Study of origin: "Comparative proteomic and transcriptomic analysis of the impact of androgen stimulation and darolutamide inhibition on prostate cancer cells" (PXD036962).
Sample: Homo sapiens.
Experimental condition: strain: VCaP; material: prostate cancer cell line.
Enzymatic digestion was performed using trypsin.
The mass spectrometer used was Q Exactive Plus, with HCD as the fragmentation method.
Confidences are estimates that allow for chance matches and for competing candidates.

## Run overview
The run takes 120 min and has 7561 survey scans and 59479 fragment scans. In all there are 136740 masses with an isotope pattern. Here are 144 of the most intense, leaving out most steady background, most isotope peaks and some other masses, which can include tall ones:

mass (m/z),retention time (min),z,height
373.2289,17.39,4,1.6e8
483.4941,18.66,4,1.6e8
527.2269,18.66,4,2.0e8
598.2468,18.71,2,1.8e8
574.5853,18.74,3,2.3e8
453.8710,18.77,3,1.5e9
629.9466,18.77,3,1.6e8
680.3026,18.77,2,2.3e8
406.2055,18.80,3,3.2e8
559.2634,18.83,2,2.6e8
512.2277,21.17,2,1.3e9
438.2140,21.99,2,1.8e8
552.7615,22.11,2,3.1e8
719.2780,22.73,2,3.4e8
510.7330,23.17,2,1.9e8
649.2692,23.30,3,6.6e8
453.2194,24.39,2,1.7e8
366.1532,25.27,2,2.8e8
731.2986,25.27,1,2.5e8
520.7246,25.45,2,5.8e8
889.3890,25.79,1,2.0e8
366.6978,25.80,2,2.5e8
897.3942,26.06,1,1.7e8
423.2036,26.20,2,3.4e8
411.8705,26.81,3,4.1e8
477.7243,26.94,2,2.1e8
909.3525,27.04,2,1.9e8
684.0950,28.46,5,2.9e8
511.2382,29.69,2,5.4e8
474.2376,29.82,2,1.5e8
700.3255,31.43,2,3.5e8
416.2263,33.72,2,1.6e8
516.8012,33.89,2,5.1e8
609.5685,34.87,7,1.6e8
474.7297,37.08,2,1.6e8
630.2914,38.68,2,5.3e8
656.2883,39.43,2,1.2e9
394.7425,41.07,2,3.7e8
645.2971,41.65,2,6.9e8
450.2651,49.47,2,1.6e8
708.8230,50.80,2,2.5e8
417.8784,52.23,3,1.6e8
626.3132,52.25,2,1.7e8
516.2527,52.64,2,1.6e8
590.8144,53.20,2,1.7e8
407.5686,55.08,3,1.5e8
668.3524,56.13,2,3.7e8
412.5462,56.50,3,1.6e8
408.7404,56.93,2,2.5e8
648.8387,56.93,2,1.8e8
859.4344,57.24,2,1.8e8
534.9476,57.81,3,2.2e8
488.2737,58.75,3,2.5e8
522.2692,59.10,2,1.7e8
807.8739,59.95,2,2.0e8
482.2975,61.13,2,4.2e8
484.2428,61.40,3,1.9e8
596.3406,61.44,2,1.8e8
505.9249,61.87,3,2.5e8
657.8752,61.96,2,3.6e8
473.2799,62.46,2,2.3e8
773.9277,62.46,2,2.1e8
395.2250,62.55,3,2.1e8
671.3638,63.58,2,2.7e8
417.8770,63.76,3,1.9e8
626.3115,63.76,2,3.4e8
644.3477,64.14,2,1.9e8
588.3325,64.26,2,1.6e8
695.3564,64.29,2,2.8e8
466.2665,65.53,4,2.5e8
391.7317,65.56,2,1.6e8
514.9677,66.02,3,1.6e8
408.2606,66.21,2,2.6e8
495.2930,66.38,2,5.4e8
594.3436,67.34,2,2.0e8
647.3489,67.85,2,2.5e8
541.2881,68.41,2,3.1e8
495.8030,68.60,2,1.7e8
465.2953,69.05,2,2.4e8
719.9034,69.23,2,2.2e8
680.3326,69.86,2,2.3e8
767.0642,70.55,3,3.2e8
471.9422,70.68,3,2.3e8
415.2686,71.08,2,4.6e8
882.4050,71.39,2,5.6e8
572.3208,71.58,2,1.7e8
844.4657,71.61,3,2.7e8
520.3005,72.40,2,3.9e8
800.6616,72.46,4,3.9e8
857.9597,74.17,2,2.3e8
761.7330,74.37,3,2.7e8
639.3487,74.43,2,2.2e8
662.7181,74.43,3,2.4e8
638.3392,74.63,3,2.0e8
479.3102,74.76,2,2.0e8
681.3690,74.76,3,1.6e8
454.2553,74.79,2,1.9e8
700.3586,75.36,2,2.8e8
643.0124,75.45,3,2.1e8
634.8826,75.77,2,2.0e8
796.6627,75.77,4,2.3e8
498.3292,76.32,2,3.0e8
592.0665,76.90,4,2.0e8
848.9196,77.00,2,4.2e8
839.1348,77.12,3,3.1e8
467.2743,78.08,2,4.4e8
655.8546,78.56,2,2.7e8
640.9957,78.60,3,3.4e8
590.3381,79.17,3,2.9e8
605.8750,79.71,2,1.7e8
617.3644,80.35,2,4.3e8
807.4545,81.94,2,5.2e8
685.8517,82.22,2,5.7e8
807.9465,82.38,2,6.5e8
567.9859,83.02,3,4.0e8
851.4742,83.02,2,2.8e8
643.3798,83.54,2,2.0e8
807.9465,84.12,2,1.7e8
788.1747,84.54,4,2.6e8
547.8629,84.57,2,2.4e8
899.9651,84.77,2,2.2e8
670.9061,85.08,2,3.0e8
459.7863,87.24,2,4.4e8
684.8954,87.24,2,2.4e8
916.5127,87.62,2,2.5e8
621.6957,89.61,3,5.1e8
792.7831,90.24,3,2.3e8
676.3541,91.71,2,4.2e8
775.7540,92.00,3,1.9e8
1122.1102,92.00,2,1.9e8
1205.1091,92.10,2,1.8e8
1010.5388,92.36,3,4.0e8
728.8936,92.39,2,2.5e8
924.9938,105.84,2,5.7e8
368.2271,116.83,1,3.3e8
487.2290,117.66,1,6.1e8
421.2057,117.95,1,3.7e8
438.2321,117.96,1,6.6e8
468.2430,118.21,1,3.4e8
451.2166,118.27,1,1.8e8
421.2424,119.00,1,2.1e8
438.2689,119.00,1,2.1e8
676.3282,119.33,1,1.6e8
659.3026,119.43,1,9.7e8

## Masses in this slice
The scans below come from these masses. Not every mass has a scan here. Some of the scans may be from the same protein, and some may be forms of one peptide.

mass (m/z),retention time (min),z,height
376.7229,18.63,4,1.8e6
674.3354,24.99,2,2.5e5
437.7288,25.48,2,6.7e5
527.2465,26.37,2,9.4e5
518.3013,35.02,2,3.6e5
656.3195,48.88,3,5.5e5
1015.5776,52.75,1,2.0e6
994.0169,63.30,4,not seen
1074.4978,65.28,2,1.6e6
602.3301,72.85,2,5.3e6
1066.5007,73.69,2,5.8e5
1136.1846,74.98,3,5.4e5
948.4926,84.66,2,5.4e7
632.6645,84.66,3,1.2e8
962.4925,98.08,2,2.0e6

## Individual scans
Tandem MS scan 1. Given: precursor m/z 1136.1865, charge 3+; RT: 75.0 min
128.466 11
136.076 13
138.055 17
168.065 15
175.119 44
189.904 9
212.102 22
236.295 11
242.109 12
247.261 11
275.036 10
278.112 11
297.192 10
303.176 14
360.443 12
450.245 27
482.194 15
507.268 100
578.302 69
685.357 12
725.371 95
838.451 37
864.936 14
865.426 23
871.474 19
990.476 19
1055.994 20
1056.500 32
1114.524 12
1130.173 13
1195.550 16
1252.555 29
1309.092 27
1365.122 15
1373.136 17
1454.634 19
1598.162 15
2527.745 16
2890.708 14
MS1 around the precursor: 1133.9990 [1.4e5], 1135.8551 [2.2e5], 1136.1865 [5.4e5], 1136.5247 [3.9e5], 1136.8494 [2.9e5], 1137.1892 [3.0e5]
Interpreted peaks: 175.12 y1 +R | 685.36 y11^2+ | 864.94 y14^2+ +PFD | 990.48 y16^2+ +HN | 1055.99 y17^2+ +M | 1252.56 y20^2+ +N[+0.9840]YD | 1309.09 y21^2+ +L | 1373.14 y22^2+ +Q | 1454.63 y23^2+ +Y | 212.10 b2 +NP | 482.19 b5-NH3 | 1130.17 prec-H2O^3+ | 136.08 immonium Y | 1056.50 y17^2+ 13C
Peptide: NPTDAYQLN[+0.9840]YDMHNPFDIC[+57.0215]AASYRPIYR
How sure: low
Alternative assignments: NPTDAYQLNYDMHN[+0.9840]PFDIC[+57.0215]AASYRPIYR (very low)
Source protein: Coatomer subunit alpha (COPA, P53621), if the peptide is right

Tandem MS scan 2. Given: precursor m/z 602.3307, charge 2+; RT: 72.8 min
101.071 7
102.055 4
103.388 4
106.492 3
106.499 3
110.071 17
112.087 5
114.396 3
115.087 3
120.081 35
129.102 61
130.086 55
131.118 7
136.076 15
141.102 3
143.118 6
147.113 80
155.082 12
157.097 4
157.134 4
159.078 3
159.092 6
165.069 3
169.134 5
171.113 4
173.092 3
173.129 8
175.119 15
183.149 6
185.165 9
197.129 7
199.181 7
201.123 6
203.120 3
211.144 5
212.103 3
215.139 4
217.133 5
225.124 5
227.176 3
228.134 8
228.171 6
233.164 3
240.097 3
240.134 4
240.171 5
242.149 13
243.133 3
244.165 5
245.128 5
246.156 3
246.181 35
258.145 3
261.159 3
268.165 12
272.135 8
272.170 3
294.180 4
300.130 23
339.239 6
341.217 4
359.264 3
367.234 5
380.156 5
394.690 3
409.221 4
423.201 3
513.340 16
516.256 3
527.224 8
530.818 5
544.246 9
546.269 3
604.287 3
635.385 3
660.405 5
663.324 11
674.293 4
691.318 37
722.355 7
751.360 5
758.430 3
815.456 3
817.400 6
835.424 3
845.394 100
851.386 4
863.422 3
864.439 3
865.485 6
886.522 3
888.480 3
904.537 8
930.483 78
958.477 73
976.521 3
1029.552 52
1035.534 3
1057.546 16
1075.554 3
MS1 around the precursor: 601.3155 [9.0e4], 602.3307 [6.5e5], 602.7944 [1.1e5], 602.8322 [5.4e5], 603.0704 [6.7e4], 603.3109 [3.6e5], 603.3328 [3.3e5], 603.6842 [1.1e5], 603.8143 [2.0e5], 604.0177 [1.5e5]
Interpreted peaks: 147.11 y1 +K | 246.18 y2 +V | 359.26 y3 +L | 513.34 y5 +PG | 660.41 y6 +F | 904.54 y8 +PF | 530.82 y9^2+ +R | 300.13 b2 +[+27.9949]-DR | 544.25 b4 +PF | 691.32 b5 +F | 394.69 b6^2+ +P | 845.39 b7 +G | 423.20 b7^2+ | 958.48 b8 +L | 1057.55 b9 +V | 129.10 y1-H2O | 130.09 y1-NH3 | 228.17 y2-H2O | 380.16 b3-NH3 | 527.22 b4-NH3 | 674.29 b5-NH3 | 272.14 a2 | 516.26 a4 | 663.32 a5 | 817.40 a7 | 930.48 a8 | 1029.55 a9 | 143.12 internal-GL-CO | 155.08 internal-PG | 171.11 internal-GL | 217.13 internal-PF-CO | 245.13 internal-PF | 268.17 internal-PGL | 367.23 internal-PGLV | 546.27 internal-PFFPG | 112.09 immonium R-NH3 | 120.08 immonium F
Peptide: [+27.9949]-DRPFFPGLVK
How sure: fairly high
Source protein: Isoform 3 of Nucleoside diphosphate kinase B (NME2, P22392-2) (or a close relative)

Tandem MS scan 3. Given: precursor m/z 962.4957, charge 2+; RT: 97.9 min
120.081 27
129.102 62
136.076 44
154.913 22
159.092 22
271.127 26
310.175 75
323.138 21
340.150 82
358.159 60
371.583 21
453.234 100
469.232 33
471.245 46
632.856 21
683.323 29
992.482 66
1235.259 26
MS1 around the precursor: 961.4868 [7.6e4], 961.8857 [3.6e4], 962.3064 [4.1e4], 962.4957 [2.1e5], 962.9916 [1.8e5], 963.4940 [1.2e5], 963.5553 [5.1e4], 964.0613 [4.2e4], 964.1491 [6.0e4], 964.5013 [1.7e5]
Interpreted peaks: 310.18 y2 +YK | 992.48 y8 | 271.13 b2 +[+27.9949]-EI | 358.16 b3 +S | 471.25 b4 +L | 129.10 y1-H2O | 340.15 b3-H2O | 453.23 b4-H2O | 683.32 internal-PEELVD | 120.08 immonium F | 136.08 immonium Y | 159.09 immonium W
Peptide: [+27.9949]-EISLWFKPEELVDYK
How sure: low
Source protein: Isoform 3 of Nucleoside diphosphate kinase B (NME2, P22392-2) (or a close relative), if the peptide is right

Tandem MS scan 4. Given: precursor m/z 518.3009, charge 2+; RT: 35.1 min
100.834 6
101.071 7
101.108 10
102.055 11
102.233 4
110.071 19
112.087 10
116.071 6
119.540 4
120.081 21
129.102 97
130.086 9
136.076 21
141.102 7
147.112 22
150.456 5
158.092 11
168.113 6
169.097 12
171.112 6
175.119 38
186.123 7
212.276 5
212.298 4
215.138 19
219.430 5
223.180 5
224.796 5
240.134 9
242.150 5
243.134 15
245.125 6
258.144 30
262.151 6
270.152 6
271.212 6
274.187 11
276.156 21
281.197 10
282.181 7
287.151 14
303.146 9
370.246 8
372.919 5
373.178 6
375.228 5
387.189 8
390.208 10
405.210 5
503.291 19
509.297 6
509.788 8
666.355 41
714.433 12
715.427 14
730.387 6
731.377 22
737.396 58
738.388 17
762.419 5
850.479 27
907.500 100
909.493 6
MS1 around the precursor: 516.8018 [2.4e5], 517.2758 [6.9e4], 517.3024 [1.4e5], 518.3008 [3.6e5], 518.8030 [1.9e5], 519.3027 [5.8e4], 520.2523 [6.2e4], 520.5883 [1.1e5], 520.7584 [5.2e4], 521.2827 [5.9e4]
Interpreted peaks: 175.12 y1 +R | 262.15 y2 +S | 390.21 y3 +Q | 503.29 y4 +I | 666.36 y5 +Y | 737.40 y6 +A | 850.48 y7 +L | 907.50 y8 +G | 186.12 b2 +KG | 370.25 b4 +LA | 158.09 y1-NH3 | 245.13 y2-NH3 | 373.18 y3-NH3 | 168.11 b2-H2O | 169.10 b2-NH3 | 281.20 b3-H2O | 282.18 b3-NH3 | 101.11 a1 | 271.21 a3 | 509.30 prec-H2O^2+ | 509.79 prec-NH3^2+ | 171.11 internal-GL | 242.15 internal-IQ | 405.21 internal-YIQ | 101.07 immonium Q | 112.09 immonium R-NH3 | 136.08 immonium Y
Peptide: KGLAYIQSR
How sure: high
Source protein: TBC1 domain family member 23 (TBC1D23, Q9NUY8)

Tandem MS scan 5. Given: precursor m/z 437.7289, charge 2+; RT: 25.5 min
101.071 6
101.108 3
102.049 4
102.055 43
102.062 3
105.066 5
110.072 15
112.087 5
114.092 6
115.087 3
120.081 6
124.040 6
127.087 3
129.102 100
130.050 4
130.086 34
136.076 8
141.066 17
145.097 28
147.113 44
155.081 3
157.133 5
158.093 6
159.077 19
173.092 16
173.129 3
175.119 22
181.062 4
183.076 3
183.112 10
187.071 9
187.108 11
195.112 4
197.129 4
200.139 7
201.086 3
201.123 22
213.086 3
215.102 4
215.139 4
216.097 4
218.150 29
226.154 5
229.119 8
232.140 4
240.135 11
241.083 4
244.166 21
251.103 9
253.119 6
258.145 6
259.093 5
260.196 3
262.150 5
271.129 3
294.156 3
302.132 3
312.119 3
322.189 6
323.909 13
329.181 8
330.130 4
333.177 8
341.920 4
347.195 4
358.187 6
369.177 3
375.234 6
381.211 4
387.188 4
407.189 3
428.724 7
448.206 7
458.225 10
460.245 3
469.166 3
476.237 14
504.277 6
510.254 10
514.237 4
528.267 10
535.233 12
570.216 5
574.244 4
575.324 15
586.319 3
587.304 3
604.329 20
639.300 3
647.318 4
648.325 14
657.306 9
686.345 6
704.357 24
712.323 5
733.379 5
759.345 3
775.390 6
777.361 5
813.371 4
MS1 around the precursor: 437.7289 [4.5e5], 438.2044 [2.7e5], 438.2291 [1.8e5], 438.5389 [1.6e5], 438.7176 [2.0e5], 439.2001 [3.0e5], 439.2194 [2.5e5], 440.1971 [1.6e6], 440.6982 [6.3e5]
Interpreted peaks: 147.11 y1 +K | 218.15 y2 +A | 347.20 y3 +E | 476.24 y4 +E | 604.33 y5 +K | 733.38 y6 +E | 271.13 b2 +[+27.9949]-LE | 528.27 b4 +KE | 657.31 b5 +E | 129.10 y1-H2O | 130.09 y1-NH3 | 200.14 y2-H2O | 201.12 y2-NH3 | 329.18 y3-H2O | 458.23 y4-H2O | 586.32 y5-H2O | 587.30 y5-NH3 | 294.16 y5-NH3^2+ | 358.19 y6-H2O^2+ | 253.12 b2-H2O | 381.21 b3-H2O | 510.25 b4-H2O | 639.30 b5-H2O | 114.09 a1 | 428.72 prec-H2O^2+ | 312.12 internal-EEA-H2O | 330.13 internal-EEA | 369.18 internal-EKE-H2O | 387.19 internal-EKE | 101.11 immonium K | 102.06 immonium E
Peptide: [+27.9949]-LEKEEAK
How sure: fairly high
Source protein: cAMP-dependent protein kinase type I-alpha regulatory subunit (PRKAR1A, P10644)

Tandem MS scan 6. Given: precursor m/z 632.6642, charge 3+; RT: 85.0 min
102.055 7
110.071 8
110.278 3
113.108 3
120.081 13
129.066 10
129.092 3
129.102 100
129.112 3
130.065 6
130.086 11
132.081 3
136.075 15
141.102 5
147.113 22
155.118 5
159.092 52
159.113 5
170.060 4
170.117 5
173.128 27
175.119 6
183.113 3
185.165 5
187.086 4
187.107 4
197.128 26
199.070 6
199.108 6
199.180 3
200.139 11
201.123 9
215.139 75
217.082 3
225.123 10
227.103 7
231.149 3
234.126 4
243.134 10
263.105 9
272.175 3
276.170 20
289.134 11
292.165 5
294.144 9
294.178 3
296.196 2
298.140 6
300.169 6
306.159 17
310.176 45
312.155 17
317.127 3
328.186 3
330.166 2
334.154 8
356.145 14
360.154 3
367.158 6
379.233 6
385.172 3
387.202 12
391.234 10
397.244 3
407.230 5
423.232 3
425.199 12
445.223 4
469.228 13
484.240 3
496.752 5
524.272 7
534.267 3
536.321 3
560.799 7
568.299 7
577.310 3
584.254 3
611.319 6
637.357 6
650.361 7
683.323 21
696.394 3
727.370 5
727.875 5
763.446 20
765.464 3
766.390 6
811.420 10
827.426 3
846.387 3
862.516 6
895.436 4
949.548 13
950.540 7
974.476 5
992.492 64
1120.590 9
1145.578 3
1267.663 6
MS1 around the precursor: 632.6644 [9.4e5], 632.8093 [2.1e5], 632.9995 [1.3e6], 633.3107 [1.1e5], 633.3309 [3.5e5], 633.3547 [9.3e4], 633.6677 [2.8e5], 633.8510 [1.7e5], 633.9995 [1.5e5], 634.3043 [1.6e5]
Interpreted peaks: 147.11 y1 +K | 310.18 y2 +Y | 425.20 y3 +D | 524.27 y4 +V | 637.36 y5 +L | 766.39 y6 +E | 895.44 y7 +E | 992.49 y8 +P | 496.75 y8^2+ | 1120.59 y9 +K | 560.80 y9^2+ | 1267.66 y10 +F | 727.37 y11^2+ +W | 827.43 y13^2+ +SL | 243.13 b2 +EI | 330.17 b3 +S | 129.10 y1-H2O | 130.09 y1-NH3 | 292.17 y2-H2O | 974.48 y8-H2O | 225.12 b2-H2O | 312.16 b3-H2O | 611.32 b5-H2O | 727.88 b12-NH3^2+ | 102.06 a1 | 215.14 a2 | 173.13 internal-IS-CO | 183.11 internal-IS-H2O | 199.11 internal-PE-CO | 201.12 internal-IS | 227.10 internal-PE | 272.18 internal-LW-CO | 276.17 internal-FK | 300.17 internal-LW | 306.16 internal-WF-CO | 328.19 internal-LVD | 334.15 internal-WF | 356.15 internal-PEE | 387.20 internal-SLW | 469.23 internal-PEEL | 484.24 internal-KPEE | 534.27 internal-SLWF | 568.30 internal-PEELV | 683.32 internal-PEELVD | 120.08 immonium F | 136.08 immonium Y | 159.09 immonium W
Peptide: EISLWFKPEELVDYK
How sure: high
Source protein: Isoform 3 of Nucleoside diphosphate kinase B (NME2, P22392-2) (or a close relative)

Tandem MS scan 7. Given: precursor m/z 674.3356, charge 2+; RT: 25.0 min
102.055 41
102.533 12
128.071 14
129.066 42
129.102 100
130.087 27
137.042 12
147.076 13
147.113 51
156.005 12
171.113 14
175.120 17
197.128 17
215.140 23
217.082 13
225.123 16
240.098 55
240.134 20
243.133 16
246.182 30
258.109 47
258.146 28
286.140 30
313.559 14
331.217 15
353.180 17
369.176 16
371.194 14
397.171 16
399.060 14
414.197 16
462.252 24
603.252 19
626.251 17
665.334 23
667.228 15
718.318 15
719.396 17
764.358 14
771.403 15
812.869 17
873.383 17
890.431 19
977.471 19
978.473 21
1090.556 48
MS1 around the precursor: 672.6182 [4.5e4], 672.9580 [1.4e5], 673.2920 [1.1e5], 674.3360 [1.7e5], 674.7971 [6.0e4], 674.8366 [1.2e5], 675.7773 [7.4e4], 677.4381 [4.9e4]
Interpreted peaks: 147.11 y1 +K | 246.18 y2 +V | 462.25 y4 +SE | 719.40 y6 +KE | 977.47 y8 +EE | 1090.56 y9 +L | 258.11 b2 +EQ | 371.19 b3 +L | 129.10 y1-H2O | 130.09 y1-NH3 | 240.10 b2-H2O | 353.18 b3-H2O | 102.06 a1 | 665.33 prec-H2O^2+ | 978.47 y8 13C
Peptide: EQLEEKESEVK
How sure: high
Source protein: Liprin-beta-1 (PPFIBP1, Q86W92)

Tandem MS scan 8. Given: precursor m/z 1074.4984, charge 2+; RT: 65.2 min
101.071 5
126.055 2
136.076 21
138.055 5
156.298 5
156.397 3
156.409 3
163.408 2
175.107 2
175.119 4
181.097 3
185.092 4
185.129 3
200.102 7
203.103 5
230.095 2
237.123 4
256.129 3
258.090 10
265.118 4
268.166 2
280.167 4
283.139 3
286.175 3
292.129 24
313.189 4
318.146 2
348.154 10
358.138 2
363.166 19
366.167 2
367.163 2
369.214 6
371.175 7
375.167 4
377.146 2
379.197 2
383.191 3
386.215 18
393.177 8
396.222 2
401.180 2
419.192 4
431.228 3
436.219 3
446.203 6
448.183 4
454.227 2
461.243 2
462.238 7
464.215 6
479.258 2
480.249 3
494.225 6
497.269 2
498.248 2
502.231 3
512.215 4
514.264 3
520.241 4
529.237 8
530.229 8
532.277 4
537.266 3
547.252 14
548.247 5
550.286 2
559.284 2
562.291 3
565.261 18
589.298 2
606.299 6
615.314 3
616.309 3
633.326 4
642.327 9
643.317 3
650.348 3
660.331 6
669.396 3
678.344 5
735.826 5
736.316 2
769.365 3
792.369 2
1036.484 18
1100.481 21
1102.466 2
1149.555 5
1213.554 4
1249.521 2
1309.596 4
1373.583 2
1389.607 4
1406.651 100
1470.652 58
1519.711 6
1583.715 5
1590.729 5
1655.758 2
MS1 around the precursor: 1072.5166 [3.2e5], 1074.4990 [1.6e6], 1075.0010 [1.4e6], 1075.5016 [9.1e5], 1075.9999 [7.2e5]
Interpreted peaks: 175.12 y1 +R | 386.22 y3 +PN | 606.30 y5 +GY | 769.37 y6 +Y | 1100.48 y9 +PSM[+15.9949] | 1213.55 y10 +L | 1373.58 y11 +C[+57.0215] | 1470.65 y12 +P | 735.83 y12^2+ | 1583.72 y13 +L | 792.37 y13^2+ | 203.10 b2 +TT | 366.17 b3 +Y | 494.23 b4 +Q | 565.26 b5 +A | 678.34 b6 +L | 1036.48 y9-CH4SO | 1309.60 y11-CH4SO | 1406.65 y12-CH4SO | 185.09 b2-H2O | 348.15 b3-H2O | 547.25 b5-H2O | 660.33 b6-H2O | 175.11 a2 | 537.27 a5 | 650.35 a6 | 313.19 internal-QAL | 318.15 internal-GYP | 363.17 internal-YQA | 371.18 internal-LPC[+57.0215] | 375.17 internal-YPN | 393.18 internal-TYQ | 464.22 internal-TYQA | 101.07 immonium Q | 136.08 immonium Y
Peptide: TTYQALPC[+57.0215]LPSM[+15.9949]YGYPNR
How sure: high
Source protein: Coatomer subunit alpha (COPA, P53621)

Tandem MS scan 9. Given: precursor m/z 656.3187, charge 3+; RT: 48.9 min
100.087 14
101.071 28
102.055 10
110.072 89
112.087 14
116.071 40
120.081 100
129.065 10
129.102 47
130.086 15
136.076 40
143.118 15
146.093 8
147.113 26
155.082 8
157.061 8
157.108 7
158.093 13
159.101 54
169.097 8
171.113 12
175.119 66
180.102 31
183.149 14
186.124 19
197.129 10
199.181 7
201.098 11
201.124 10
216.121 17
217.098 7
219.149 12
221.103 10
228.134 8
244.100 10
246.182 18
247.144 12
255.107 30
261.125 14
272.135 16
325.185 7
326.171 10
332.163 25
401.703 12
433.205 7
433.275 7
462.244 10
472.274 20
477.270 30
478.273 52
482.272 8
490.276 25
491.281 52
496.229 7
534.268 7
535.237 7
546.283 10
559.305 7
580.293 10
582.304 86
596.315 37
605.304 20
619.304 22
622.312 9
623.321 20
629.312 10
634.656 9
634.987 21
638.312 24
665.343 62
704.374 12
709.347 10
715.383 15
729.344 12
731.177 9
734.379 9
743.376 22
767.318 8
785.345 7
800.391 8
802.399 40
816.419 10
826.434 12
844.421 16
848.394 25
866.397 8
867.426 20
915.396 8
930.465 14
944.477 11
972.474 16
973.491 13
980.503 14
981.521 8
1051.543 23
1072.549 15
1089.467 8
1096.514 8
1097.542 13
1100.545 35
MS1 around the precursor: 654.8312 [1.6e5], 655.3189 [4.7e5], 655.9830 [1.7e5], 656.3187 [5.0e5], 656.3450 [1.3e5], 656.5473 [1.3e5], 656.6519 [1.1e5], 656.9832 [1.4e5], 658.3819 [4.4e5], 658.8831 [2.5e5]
Interpreted peaks: 175.12 y1 +R | 582.30 y4 +PYF | 729.34 y5 +M[+15.9949] | 866.40 y6 +H | 272.14 b2 +DR | 482.27 b4 +PI | 596.32 b5 +N | 743.38 b6 +F | 844.42 b7 +T | 972.47 b8 +Q | 1100.55 b9 +Q | 619.30 b10^2+ +H | 157.11 y1-H2O | 158.09 y1-NH3 | 665.34 y5-CH4SO | 802.40 y6-CH4SO | 255.11 b2-NH3 | 826.43 b7-H2O | 715.38 a6 | 1072.55 a9 | 325.19 internal-PIN | 101.07 immonium Q | 110.07 immonium H | 112.09 immonium R-NH3 | 120.08 immonium F | 136.08 immonium Y
Peptide: DRPINFTQQHM[+15.9949]PYFR as its M+1 isotope
How sure: high
Source protein: Sentrin-specific protease 1 (SENP1, Q9P0U3)

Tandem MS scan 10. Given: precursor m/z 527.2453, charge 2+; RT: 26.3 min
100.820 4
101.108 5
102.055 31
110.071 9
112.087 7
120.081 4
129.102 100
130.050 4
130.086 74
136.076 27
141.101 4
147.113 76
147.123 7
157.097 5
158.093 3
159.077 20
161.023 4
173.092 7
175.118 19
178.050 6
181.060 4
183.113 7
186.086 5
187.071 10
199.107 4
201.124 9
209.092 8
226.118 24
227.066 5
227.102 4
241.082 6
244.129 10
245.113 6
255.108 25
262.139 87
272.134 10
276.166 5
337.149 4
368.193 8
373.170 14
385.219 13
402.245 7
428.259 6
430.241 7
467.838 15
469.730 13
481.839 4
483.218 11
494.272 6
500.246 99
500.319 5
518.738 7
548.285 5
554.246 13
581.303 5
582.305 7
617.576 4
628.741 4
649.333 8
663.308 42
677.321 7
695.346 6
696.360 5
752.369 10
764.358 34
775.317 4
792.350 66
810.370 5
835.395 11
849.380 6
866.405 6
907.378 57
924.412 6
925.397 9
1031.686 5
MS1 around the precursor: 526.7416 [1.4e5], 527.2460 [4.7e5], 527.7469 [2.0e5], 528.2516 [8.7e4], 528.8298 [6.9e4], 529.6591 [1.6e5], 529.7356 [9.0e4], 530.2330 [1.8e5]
Interpreted peaks: 147.11 y1 +K | 262.14 y2 +D | 554.25 y4 +YE | 469.73 y7^2+ +RLD | 272.13 b2 +DR | 385.22 b3 +L | 500.25 b4 +D | 663.31 b5 +Y | 792.35 b6 +E | 907.38 b7 +D | 129.10 y1-H2O | 130.09 y1-NH3 | 244.13 y2-H2O | 245.11 y2-NH3 | 373.17 y3-H2O | 255.11 b2-NH3 | 368.19 b3-NH3 | 483.22 b4-NH3 | 775.32 b6-NH3 | 764.36 a6 | 548.29 internal-RLDY | 101.11 immonium K | 102.06 immonium E | 112.09 immonium R-NH3 | 136.08 immonium Y
Peptide: DRLDYEDK
How sure: high
Source protein: Liprin-beta-1 (PPFIBP1, Q86W92)

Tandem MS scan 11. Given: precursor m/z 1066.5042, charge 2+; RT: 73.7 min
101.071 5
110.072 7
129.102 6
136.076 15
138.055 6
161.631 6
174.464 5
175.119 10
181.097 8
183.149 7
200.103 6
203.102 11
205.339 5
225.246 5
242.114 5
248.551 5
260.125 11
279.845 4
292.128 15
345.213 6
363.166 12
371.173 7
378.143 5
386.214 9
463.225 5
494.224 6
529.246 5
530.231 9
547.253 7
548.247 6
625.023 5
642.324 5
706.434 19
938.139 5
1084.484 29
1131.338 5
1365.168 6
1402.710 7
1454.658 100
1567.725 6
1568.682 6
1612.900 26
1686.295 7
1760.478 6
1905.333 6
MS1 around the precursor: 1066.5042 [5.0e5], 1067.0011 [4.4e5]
Against scan 8, the neutral mass is about 15.99 Da lighter. Shared peaks include that scan's b2, b4, y1 and y3. Moved by the same mass: scan 8's y9 to 1084.48, y12 to 1454.66, y13 to 1567.73.
Interpreted peaks: 175.12 y1 +R | 386.21 y3 +PN | 1084.48 y9 | 1454.66 y12 +PC[+57.0215]L | 1567.73 y13 +L | 203.10 b2 +TT | 494.22 b4 +YQ | 547.25 b5-H2O | 200.10 internal-QA | 292.13 internal-YQ | 363.17 internal-YQA | 371.17 internal-LPC[+57.0215] | 101.07 immonium Q | 136.08 immonium Y
Peptide: TTYQALPC[+57.0215]LPSMYGYPNR
How sure: fairly high
Source protein: Coatomer subunit alpha (COPA, P53621)

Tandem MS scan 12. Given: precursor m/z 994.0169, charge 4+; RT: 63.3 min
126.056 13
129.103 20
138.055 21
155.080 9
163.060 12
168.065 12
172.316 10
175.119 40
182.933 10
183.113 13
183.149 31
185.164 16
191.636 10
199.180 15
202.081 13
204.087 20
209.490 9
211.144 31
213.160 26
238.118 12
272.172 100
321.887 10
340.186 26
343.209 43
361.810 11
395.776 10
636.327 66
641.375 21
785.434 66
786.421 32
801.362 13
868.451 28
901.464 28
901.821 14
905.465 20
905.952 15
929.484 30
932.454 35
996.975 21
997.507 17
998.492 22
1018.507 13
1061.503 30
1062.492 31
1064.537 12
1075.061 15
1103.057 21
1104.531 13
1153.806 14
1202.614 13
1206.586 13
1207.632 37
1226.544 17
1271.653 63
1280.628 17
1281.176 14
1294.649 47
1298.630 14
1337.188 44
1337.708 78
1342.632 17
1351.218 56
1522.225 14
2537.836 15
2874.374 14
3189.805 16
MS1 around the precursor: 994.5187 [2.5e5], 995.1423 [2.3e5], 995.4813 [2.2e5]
Interpreted peaks: 175.12 y1 +R | 272.17 y2 +P | 343.21 y3 +A | 641.38 y6 +GQL | 785.43 y8 +GS | 932.45 y9 +M[+15.9949] | 1061.50 y10 +E | 1271.65 y12 +PL | 636.33 y12^2+ | 202.08 b2 +NS | 905.47 b16^2+ | 1103.06 b20^2+ | 1294.65 b24^2+ | 1351.22 b25^2+ +L | 997.51 y10-CH4SO | 340.19 internal-PLE
Peptide: NSSQEPRPTLSNTIQRPQLGPTANLPLEM[+15.9949]GSGQLAPR as its M+1 isotope
How sure: low
Alternative assignments: NSSQEPRPTLSNTIQRPQ[+0.9840]LGPTANLPLEM[+15.9949]GSGQLAPR (very low); NSSQEPRPTLSNTIQ[+0.9840]RPQLGPTANLPLEM[+15.9949]GSGQLAPR (very low); NSSQEPRPTLSN[+0.9840]TIQRPQLGPTANLPLEM[+15.9949]GSGQLAPR (very low)
Source protein: Aryl hydrocarbon receptor nuclear translocator (ARNT, P27540)

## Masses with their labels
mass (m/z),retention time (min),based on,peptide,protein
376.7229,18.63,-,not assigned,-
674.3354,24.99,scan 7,EQLEEKESEVK,PPFIBP1
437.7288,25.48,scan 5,[+27.9949]-LEKEEAK,PRKAR1A
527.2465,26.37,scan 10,DRLDYEDK,PPFIBP1
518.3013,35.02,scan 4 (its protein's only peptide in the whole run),KGLAYIQSR,TBC1D23 (rests on one peptide)
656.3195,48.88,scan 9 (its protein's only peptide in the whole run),DRPINFTQQHM[+15.9949]PYFR as its M+1 isotope,SENP1 (rests on one peptide)
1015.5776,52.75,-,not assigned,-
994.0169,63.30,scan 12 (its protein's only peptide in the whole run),NSSQEPRPTLSNTIQRPQLGPTANLPLEM[+15.9949]GSGQLAPR as its M+1 isotope (uncertain),ARNT (rests on one peptide)
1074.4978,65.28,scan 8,TTYQALPC[+57.0215]LPSM[+15.9949]YGYPNR,COPA
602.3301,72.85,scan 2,[+27.9949]-DRPFFPGLVK,NME2 (or a close relative)
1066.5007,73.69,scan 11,TTYQALPC[+57.0215]LPSMYGYPNR,COPA
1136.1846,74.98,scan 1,NPTDAYQLN[+0.9840]YDMHNPFDIC[+57.0215]AASYRPIYR (only a guess),"COPA, if the peptide is right"
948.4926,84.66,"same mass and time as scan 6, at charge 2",EISLWFKPEELVDYK,NME2 (or a close relative)
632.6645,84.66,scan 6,EISLWFKPEELVDYK,NME2 (or a close relative)
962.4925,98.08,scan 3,[+27.9949]-EISLWFKPEELVDYK (only a guess),"NME2 (or a close relative), if the peptide is right"

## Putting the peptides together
- Scans 2 and 6: 2 peptides of Isoform 3 of Nucleoside diphosphate kinase B (NME2, P22392-2). These scans cover residues 172-181 and 244-258 of its 267 residues. Each could also come from a close relative. Scan 3 may belong here too.
- Scans 7 and 10: 2 peptides of Liprin-beta-1 (PPFIBP1, Q86W92). These scans cover residues 189-196 and 271-281 of its 1011 residues.